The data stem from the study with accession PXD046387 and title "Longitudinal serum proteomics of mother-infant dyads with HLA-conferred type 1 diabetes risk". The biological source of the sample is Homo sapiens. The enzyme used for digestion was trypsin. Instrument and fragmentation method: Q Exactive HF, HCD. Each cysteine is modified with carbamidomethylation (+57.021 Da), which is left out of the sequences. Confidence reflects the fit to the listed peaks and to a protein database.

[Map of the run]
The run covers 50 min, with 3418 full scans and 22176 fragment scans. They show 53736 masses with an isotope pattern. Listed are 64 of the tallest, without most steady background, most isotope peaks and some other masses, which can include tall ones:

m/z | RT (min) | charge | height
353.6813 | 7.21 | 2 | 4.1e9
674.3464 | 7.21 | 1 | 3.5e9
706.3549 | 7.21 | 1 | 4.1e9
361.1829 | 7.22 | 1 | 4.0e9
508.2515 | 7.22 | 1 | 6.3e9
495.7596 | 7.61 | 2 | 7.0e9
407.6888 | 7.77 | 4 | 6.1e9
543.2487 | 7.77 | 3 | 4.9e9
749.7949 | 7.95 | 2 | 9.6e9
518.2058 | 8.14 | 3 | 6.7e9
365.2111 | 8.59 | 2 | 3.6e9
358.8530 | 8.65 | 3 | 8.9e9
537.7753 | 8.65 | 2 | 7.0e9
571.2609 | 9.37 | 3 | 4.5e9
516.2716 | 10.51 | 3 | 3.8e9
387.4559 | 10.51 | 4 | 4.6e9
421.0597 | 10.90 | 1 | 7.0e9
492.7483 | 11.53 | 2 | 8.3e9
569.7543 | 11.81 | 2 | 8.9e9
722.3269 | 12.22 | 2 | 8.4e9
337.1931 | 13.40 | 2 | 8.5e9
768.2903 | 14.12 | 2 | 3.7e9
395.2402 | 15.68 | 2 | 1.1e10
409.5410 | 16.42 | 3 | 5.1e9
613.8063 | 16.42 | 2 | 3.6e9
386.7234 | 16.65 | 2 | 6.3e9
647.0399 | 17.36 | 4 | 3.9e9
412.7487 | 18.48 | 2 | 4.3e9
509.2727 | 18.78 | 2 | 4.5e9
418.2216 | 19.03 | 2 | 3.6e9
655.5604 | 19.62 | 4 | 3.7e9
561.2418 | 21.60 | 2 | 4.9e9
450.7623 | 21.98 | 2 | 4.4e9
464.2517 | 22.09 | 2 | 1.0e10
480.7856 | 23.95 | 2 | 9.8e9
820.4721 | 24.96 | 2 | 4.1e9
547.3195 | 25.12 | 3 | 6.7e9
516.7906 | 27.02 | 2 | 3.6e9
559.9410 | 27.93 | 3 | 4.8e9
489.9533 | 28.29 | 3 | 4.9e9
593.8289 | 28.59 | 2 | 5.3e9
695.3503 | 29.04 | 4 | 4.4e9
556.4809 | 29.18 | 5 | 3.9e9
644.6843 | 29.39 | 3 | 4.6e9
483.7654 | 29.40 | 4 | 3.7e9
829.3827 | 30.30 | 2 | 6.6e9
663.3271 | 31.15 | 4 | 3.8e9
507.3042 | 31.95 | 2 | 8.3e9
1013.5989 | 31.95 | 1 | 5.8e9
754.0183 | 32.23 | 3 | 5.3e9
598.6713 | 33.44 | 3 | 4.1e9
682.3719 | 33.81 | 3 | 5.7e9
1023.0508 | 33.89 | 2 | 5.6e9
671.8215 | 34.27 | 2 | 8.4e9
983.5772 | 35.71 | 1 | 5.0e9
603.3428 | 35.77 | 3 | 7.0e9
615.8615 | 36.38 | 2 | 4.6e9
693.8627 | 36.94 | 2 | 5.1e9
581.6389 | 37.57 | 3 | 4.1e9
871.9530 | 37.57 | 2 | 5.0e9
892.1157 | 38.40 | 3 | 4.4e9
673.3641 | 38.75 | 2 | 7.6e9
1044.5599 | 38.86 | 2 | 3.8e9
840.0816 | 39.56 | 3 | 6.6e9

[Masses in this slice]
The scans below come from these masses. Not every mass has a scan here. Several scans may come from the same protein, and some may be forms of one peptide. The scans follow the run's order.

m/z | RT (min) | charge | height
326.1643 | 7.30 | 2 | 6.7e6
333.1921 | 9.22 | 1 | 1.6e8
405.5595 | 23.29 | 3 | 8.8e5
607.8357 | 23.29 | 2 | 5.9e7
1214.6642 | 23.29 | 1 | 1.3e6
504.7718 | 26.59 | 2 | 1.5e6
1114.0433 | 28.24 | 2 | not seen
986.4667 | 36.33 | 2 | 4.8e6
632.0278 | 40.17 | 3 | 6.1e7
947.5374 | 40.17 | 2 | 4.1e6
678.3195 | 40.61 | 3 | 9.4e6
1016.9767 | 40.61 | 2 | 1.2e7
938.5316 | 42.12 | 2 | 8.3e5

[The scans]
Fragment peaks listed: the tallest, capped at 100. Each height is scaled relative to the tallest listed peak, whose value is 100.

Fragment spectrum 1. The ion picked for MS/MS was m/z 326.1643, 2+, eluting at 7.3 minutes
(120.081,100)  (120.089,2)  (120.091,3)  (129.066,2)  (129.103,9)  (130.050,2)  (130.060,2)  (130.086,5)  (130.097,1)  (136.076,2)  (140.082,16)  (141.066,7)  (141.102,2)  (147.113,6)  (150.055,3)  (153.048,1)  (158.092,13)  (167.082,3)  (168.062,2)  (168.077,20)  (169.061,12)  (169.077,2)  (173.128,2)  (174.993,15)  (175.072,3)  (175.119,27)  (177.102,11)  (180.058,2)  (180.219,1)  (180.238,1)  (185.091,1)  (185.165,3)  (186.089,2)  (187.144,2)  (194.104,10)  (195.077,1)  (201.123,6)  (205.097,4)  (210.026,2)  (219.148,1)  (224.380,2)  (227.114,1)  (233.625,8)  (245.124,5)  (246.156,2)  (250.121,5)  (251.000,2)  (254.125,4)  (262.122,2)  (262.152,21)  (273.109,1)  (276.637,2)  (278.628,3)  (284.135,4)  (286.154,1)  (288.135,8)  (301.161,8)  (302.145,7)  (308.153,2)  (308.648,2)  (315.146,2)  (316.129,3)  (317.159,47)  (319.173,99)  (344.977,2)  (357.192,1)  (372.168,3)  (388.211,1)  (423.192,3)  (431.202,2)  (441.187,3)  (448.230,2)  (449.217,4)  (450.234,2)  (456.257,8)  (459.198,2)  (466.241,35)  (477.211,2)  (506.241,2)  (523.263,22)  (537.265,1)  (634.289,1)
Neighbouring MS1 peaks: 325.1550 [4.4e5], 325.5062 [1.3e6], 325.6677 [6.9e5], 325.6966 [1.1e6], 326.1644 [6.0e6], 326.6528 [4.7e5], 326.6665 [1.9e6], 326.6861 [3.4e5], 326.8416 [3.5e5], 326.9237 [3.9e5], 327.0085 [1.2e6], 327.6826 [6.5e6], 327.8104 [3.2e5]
First choice: GAGFGSR
Estimated probability: 0.95
Source protein: Keratin, type II cytoskeletal 6A (KRT6A, P02538) (or a close relative), a common contaminant
Peak labels: {"120.081": "imm F", "129.066": "b2", "158.092": "a3", "168.077": "b3-18", "175.119": "y1", "177.102": "internal GF-28", "186.089": "b3", "205.097": "internal GF", "233.625": "y4^2", "245.124": "y2-17", "262.152": "y2", "301.161": "y3-18", "302.145": "y3-17", "315.146": "b4-18", "317.159": "precursor-18^2", "319.173": "y3", "372.168": "b5-18", "448.230": "y4-18", "449.217": "y4-17", "459.198": "b6-18", "466.241": "y4", "477.211": "b6", "506.241": "y5-17", "523.263": "y5"}

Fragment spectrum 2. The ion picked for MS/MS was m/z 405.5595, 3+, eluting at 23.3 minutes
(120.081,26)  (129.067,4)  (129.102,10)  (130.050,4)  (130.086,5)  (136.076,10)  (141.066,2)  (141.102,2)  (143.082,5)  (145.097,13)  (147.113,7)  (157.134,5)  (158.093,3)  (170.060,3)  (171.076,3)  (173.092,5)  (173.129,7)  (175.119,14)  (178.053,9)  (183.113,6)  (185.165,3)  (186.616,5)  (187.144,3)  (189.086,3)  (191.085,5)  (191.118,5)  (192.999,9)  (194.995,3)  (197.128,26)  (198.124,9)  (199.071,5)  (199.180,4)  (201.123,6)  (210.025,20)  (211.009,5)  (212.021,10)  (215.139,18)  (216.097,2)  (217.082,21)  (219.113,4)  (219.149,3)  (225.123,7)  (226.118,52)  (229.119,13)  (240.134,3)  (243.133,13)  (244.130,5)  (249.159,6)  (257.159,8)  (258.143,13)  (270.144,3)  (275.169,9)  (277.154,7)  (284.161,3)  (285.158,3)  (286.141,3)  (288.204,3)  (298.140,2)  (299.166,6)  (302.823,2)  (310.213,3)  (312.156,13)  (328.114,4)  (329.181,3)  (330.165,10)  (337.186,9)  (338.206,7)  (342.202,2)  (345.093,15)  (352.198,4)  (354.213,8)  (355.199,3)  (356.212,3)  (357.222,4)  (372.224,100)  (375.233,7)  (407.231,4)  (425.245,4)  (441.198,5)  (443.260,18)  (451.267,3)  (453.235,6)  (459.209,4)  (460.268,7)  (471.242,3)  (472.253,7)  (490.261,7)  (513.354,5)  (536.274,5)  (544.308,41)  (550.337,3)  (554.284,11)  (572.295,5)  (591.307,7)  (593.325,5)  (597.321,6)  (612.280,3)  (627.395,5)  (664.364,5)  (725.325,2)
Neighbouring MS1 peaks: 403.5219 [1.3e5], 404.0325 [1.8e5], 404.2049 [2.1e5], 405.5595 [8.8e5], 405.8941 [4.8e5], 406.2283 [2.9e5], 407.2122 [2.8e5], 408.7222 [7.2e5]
First choice: ELLDTVTAPQK
Estimated probability: 0.99
Source protein: Pigment epithelium-derived factor (SERPINF1, P36955)
Peak labels: {"129.102": "y1-18", "130.086": "y1-17", "147.113": "y1", "186.616": "y3^2", "215.139": "a2", "225.123": "b2-18", "243.133": "b2", "257.159": "y2-18", "258.143": "y2-17", "270.144": "internal TAP", "275.169": "y2", "312.156": "internal LDT-18", "330.165": "internal LDT", "338.206": "b3-18", "342.202": "internal LLD", "354.213": "y3-18", "355.199": "y3-17", "356.212": "b3", "372.224": "y3", "443.260": "y4", "453.235": "b4-18", "471.242": "b4", "544.308": "y5", "554.284": "b5-18", "572.295": "b5"}

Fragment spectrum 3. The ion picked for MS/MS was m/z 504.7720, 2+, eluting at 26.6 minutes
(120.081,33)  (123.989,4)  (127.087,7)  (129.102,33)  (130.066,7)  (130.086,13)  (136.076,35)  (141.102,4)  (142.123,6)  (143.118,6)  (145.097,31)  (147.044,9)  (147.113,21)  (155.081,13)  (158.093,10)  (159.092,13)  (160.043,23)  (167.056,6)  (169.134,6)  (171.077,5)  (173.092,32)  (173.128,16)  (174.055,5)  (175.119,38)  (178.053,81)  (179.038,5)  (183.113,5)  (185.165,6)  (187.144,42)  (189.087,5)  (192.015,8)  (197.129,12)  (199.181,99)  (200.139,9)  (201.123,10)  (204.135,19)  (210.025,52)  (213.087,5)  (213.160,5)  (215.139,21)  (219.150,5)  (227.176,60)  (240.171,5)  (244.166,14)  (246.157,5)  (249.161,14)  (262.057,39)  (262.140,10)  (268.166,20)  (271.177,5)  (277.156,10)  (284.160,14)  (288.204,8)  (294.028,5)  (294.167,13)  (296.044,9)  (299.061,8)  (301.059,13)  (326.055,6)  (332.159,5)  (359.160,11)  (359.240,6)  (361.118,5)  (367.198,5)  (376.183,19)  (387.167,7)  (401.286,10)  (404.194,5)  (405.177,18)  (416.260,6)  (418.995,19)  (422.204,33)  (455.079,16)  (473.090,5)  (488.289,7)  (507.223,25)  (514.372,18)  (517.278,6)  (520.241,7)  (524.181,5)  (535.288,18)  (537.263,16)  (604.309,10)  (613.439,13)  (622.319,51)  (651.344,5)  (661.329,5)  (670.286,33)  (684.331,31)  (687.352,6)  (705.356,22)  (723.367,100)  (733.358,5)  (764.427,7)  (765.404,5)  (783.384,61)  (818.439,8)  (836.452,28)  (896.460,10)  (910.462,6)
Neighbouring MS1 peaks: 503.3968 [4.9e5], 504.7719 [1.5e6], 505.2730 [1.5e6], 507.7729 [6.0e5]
First choice: ATITSLW[+31.9898]GK
Estimated probability: 0.90
Source protein: Hemoglobin subunit gamma-2 (HBG2, P69892) (or a close relative)
Peak labels: {"129.102": "y1-18", "130.086": "y1-17", "145.097": "a2", "147.113": "y1", "155.081": "b2-18", "159.092": "imm W", "173.092": "b2", "204.135": "y2", "268.166": "b3-18", "404.194": "y3-18", "405.177": "y3-17", "422.204": "y3", "517.278": "y4-18", "520.241": "internal TSLW[+31.9898]", "535.288": "y4", "604.309": "y5-18", "622.319": "y5", "705.356": "y6-18", "723.367": "y6", "818.439": "y7-18", "836.452": "y7"}

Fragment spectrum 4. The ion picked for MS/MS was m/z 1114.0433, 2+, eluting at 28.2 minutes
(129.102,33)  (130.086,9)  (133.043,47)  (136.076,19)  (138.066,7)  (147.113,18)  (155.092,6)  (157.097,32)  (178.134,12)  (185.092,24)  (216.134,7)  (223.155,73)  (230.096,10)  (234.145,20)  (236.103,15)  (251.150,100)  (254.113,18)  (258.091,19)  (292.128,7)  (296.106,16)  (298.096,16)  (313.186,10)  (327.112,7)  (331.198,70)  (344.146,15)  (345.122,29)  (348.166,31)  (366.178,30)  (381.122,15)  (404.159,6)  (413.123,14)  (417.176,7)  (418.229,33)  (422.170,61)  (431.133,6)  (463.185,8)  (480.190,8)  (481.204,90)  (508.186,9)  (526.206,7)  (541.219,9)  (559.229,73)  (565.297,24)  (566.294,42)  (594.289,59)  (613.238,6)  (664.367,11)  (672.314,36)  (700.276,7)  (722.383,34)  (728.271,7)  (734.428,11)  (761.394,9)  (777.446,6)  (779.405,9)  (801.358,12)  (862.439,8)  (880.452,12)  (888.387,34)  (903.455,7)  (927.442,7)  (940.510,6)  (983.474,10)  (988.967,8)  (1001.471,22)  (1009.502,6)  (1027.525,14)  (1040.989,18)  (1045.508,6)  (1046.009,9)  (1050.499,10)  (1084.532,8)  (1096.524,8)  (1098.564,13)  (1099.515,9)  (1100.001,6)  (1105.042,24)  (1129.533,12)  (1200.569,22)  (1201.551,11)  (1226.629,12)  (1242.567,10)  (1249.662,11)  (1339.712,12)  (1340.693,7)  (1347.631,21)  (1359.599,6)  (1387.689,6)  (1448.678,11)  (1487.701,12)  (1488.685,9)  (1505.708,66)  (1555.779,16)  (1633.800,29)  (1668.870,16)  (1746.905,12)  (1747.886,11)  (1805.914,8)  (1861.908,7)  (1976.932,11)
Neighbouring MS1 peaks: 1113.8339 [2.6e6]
First choice: HLDDLKGTFAQLSELHCDK
Estimated probability: 0.99
Source protein: Hemoglobin subunit gamma-2 (HBG2, P69892) (or a close relative)
Peak labels: {"129.102": "y1-18", "130.086": "y1-17", "133.043": "imm C(cam)", "147.113": "y1", "223.155": "a2", "251.150": "b2", "298.096": "internal HC", "313.186": "internal AQL", "344.146": "internal LDD", "348.166": "b3-18", "366.178": "b3", "404.159": "y3-18", "413.123": "internal HCD", "422.170": "y3", "481.204": "b4", "526.206": "internal LHCD", "541.219": "y4-18", "559.229": "y4", "566.294": "a5", "594.289": "b5", "672.314": "y5", "722.383": "b6", "761.394": "b7-18", "779.405": "b7", "801.358": "y6", "862.439": "b8-18", "880.452": "b8", "888.387": "y7", "903.455": "b16^2", "983.474": "b17^2", "988.967": "y17^2", "1001.471": "y8", "1009.502": "b9-18", "1027.525": "b9", "1040.989": "b18^2", "1045.508": "y18^2", "1046.009": "y18^2+i", "1098.564": "b10", "1105.042": "precursor-18^2", "1129.533": "y9", "1200.569": "y10", "1226.629": "b11", "1339.712": "b12", "1347.631": "y11", "1448.678": "y12", "1487.701": "y13-18", "1488.685": "y13-17", "1505.708": "y13", "1555.779": "b14", "1633.800": "y14", "1668.870": "b15", "1746.905": "y15", "1805.914": "b16", "1861.908": "y16", "1976.932": "y17"}

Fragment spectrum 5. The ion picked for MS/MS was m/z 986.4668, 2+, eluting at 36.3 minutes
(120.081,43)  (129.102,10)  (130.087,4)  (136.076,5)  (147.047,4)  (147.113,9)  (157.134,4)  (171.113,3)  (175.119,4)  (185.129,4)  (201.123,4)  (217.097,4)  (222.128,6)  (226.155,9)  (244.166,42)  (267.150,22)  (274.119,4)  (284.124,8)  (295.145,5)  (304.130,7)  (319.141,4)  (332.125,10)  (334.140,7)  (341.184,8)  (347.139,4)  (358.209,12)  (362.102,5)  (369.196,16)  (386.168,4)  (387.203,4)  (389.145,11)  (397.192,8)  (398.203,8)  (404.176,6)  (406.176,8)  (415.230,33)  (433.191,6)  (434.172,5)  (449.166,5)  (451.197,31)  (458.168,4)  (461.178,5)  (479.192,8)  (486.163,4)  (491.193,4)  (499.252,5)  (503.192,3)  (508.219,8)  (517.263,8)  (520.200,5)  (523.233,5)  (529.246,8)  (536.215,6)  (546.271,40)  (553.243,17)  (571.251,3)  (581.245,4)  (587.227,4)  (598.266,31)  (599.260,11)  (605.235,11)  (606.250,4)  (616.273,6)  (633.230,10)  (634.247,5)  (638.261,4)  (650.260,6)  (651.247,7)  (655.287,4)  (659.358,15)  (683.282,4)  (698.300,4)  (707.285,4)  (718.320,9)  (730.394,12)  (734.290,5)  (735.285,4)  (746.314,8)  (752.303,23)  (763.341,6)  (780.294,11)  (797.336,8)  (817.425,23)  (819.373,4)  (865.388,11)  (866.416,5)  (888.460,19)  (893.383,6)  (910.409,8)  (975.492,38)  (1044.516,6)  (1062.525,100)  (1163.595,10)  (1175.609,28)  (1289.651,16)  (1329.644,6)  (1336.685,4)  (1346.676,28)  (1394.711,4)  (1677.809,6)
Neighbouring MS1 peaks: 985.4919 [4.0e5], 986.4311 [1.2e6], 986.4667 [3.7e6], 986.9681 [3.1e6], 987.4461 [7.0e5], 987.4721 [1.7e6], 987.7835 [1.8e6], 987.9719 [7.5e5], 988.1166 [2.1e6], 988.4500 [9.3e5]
First choice: FFD[-18.0106]SFGNLSSASAIMGNPK
Estimated probability: 0.65
Lower-ranked matches: FFDS[-18.0106]FGNLSSASAIMGNPK (0.25)
The site of the modification is ambiguous.
Source protein: Hemoglobin subunit gamma-2 (HBG2, P69892) (or a close relative)
Peak labels for the first candidate: {"120.081": "imm F", "129.102": "y1-18", "130.087": "y1-17", "147.113": "y1", "157.134": "internal AI-28", "185.129": "internal AI", "201.123": "internal LS", "226.155": "y2-18", "244.166": "y2", "267.150": "a2", "295.145": "b2", "319.141": "internal FGN", "332.125": "internal FD[-18.0106]S", "341.184": "y3-17", "358.209": "y3", "389.145": "internal D[-18.0106]SFG", "398.203": "y4-17", "406.176": "internal SFGN", "415.230": "y4", "451.197": "a4", "461.178": "b4-18", "479.192": "b4", "529.246": "y5-17", "546.271": "y5", "655.287": "a6", "659.358": "y6", "683.282": "b6", "730.394": "y7", "780.294": "b7-17", "817.425": "y8", "888.460": "y9", "893.383": "b8-17", "910.409": "b8", "975.492": "y10", "1044.516": "y11-18", "1062.525": "y11", "1175.609": "y12", "1289.651": "y13", "1329.644": "y14-17", "1346.676": "y14"}

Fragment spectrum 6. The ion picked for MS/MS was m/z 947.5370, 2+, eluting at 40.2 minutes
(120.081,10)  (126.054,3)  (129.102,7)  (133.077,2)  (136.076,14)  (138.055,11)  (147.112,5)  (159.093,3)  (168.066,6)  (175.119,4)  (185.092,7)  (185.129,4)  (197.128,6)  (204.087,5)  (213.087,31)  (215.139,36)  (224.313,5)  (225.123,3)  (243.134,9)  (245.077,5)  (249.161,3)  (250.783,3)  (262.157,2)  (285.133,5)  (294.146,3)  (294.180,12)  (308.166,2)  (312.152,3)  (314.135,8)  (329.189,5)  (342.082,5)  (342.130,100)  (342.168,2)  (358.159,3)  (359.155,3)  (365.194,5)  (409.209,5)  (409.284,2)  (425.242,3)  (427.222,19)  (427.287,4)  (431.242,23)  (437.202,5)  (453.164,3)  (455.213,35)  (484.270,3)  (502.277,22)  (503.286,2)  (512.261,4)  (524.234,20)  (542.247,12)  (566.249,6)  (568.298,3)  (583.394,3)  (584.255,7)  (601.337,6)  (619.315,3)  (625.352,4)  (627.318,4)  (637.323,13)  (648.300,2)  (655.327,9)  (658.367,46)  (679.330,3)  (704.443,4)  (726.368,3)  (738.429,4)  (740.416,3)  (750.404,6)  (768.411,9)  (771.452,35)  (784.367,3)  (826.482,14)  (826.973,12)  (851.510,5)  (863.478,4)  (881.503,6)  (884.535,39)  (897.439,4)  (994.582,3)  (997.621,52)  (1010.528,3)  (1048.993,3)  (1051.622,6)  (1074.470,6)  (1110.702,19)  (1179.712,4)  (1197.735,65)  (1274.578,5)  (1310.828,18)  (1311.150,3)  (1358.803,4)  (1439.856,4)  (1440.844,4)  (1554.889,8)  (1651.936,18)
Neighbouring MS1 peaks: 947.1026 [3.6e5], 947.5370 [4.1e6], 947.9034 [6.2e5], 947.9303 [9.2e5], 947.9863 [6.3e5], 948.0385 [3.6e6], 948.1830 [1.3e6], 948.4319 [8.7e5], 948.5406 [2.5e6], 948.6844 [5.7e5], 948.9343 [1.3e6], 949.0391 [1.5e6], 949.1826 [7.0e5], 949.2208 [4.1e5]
First choice: EIPDEISILLLGVAHFK
Estimated probability: 0.99
Source protein: Pigment epithelium-derived factor (SERPINF1, P36955)
Peak labels: {"120.081": "imm F", "129.102": "y1-18", "147.112": "y1", "185.092": "internal PD-28", "213.087": "internal PD", "215.139": "a2", "225.123": "b2-18", "243.134": "b2", "245.077": "internal DE", "285.133": "internal HF", "294.180": "y2", "342.130": "internal PDE", "358.159": "internal DEI", "365.194": "internal GVAH", "431.242": "y3", "437.202": "b4-18", "455.213": "b4", "502.277": "y4", "542.247": "internal PDEIS", "566.249": "b5-18", "584.255": "b5", "601.337": "y5", "655.327": "internal PDEISI", "658.367": "y6", "679.330": "b6-18", "771.452": "y7", "784.367": "b7", "826.482": "y15^2", "884.535": "y8", "997.621": "y9", "1010.528": "b9", "1110.702": "y10", "1179.712": "y11-18", "1197.735": "y11", "1310.828": "y12", "1439.856": "y13", "1554.889": "y14", "1651.936": "y15"}

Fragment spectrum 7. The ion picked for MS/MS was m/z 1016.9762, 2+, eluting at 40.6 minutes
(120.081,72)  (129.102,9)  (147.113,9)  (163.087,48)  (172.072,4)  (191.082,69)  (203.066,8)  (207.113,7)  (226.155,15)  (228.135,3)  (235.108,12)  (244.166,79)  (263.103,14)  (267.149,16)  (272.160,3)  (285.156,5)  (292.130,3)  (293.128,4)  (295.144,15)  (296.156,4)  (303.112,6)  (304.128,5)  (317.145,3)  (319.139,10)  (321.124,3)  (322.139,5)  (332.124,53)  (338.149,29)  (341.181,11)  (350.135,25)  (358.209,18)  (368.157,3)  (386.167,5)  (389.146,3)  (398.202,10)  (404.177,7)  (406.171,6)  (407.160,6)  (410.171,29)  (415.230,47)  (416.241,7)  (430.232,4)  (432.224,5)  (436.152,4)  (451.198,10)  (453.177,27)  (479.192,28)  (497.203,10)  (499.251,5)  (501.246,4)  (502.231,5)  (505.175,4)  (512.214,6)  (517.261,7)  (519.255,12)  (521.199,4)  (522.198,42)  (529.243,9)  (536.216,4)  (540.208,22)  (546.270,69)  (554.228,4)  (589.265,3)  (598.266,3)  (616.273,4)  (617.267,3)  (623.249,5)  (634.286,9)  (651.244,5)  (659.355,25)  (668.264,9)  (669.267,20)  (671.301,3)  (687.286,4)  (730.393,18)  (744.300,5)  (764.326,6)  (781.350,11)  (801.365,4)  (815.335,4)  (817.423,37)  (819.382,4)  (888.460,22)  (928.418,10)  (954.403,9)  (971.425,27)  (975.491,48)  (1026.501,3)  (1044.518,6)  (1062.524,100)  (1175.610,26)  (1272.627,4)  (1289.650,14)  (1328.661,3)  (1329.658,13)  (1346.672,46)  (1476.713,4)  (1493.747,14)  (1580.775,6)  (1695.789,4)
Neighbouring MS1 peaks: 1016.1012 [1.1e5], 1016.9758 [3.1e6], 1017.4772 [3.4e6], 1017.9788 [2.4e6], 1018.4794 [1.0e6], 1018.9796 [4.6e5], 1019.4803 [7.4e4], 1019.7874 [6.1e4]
First choice: [+43.0058]-FFDSFGNLSSASAIMGNPK
Estimated probability: 0.85
Source protein: Hemoglobin subunit gamma-2 (HBG2, P69892) (or a close relative)
Peak labels: {"120.081": "imm F", "129.102": "y1-18", "147.113": "y1", "163.087": "a1", "172.072": "internal GN", "191.082": "b1", "203.066": "internal DS", "207.113": "internal SF-28", "226.155": "y2-18", "228.135": "internal NL", "235.108": "internal SF", "244.166": "y2", "263.103": "internal FD", "272.160": "internal SAI", "285.156": "internal GNL", "292.130": "internal SFG", "303.112": "internal MGN", "317.145": "internal SASA", "319.139": "internal FGN", "332.124": "internal FDS-18", "338.149": "b2", "341.181": "y3-17", "350.135": "internal FDS", "358.209": "y3", "398.202": "y4-17", "406.171": "internal SFGN", "415.230": "y4", "432.224": "internal FGNL", "453.177": "b3", "497.203": "internal FDSF", "512.214": "a4", "522.198": "b4-18", "529.243": "y5-17", "540.208": "b4", "546.270": "y5", "659.355": "y6", "669.267": "b5-18", "730.393": "y7", "744.300": "b6", "817.423": "y8", "888.460": "y9", "954.403": "b8-17", "971.425": "b8", "975.491": "y10", "1044.518": "y11-18", "1062.524": "y11", "1175.610": "y12", "1272.627": "y13-17", "1289.650": "y13", "1328.661": "y14-18", "1329.658": "y14-17", "1346.672": "y14", "1476.713": "y15-17", "1493.747": "y15", "1580.775": "y16", "1695.789": "y17"}

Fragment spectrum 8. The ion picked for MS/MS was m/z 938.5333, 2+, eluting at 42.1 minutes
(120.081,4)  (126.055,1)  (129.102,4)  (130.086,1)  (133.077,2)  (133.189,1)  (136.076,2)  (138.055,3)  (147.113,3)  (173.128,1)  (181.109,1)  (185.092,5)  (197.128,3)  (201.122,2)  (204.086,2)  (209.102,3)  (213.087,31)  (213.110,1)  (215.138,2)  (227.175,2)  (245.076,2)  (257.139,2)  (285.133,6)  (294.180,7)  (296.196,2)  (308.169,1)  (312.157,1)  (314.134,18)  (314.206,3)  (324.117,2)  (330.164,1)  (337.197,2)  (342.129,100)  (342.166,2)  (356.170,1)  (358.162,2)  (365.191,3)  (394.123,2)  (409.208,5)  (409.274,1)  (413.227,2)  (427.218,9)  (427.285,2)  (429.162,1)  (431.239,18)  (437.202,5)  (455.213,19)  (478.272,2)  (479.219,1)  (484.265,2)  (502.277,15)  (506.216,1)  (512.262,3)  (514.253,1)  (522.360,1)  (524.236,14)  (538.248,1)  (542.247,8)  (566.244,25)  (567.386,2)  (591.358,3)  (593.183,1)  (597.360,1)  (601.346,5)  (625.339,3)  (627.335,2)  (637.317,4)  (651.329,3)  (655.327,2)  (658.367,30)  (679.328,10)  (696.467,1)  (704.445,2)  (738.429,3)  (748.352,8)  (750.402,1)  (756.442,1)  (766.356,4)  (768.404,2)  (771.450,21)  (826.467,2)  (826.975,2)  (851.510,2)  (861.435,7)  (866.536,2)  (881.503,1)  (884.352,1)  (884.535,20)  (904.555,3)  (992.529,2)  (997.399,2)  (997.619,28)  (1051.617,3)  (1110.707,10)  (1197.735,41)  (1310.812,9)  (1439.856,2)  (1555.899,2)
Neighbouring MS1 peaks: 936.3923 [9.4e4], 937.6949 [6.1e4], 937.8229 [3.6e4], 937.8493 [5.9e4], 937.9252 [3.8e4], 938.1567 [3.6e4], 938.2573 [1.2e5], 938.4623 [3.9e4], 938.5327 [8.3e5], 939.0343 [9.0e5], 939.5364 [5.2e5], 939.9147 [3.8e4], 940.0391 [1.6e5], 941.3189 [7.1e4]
First choice: E[-18.0106]IPDEISILLLGVAHFK
Estimated probability: 0.50
Lower-ranked matches: EIPDE[-18.0106]ISILLLGVAHFK (0.20); EIPD[-18.0106]EISILLLGVAHFK (0.15)
The site of the modification is ambiguous.
Source protein: Pigment epithelium-derived factor (SERPINF1, P36955)
Peak labels for the first candidate: {"120.081": "imm F", "129.102": "y1-18", "130.086": "y1-17", "147.113": "y1", "173.128": "internal IS-28", "181.109": "internal AH-28", "185.092": "internal PD-28", "197.128": "a2", "201.122": "internal IS", "209.102": "internal AH", "213.087": "internal PD", "227.175": "internal IL", "245.076": "internal DE", "257.139": "internal HF-28", "285.133": "internal HF", "294.180": "y2", "296.196": "internal ISI-18", "308.169": "internal VAH", "312.157": "internal EIS-18", "314.206": "internal ISI", "324.117": "internal PDE-18", "330.164": "internal EIS", "342.129": "internal PDE", "356.170": "internal AHF", "358.162": "internal DEI", "365.191": "internal GVAH", "409.208": "a4", "413.227": "y3-18", "431.239": "y3", "437.202": "b4", "455.213": "internal IPDE", "484.265": "y4-18", "502.277": "y4", "538.248": "a5", "542.247": "internal PDEIS", "566.244": "b5", "601.346": "y5", "651.329": "a6", "655.327": "internal PDEISI", "658.367": "y6", "679.328": "b6", "748.352": "b7-18", "766.356": "b7", "771.450": "y7", "826.467": "y15^2", "826.975": "y15^2+i", "861.435": "b8-18", "884.535": "y8", "992.529": "b9", "997.619": "y9", "1110.707": "y10", "1197.735": "y11", "1310.812": "y12", "1439.856": "y13"}

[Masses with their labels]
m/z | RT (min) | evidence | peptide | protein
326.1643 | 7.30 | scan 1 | GAGFGSR | KRT6A (or a close relative), a contaminant
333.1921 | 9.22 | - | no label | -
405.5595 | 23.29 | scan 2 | ELLDTVTAPQK | SERPINF1
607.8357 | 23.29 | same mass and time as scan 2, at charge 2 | ELLDTVTAPQK | SERPINF1
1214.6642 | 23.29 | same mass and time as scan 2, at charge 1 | ELLDTVTAPQK | SERPINF1
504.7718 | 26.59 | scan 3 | ATITSLW[+31.9898]GK | HBG2 (or a close relative)
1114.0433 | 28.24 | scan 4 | HLDDLKGTFAQLSELHCDK | HBG2 (or a close relative)
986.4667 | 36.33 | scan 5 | FFD[-18.0106]SFGNLSSASAIMGNPK (site uncertain) | HBG2 (or a close relative)
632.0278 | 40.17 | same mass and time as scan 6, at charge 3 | EIPDEISILLLGVAHFK | SERPINF1
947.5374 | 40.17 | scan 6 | EIPDEISILLLGVAHFK | SERPINF1
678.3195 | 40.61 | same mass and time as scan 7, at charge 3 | [+43.0058]-FFDSFGNLSSASAIMGNPK | HBG2 (or a close relative)
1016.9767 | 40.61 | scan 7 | [+43.0058]-FFDSFGNLSSASAIMGNPK | HBG2 (or a close relative)
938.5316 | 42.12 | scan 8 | E[-18.0106]IPDEISILLLGVAHFK (site uncertain) | SERPINF1

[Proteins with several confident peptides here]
- Scans 2, 6 and 8: 2 peptides of Pigment epithelium-derived factor (SERPINF1, P36955). These scans cover residues 124-134 and 198-214 of its 418 residues.
- Scans 3, 4, 5 and 7: 3 peptides of Hemoglobin subunit gamma-2 (HBG2, P69892). These scans cover residues 10-18, 42-60 and 78-96 of its 147 residues. Each could also come from a close relative.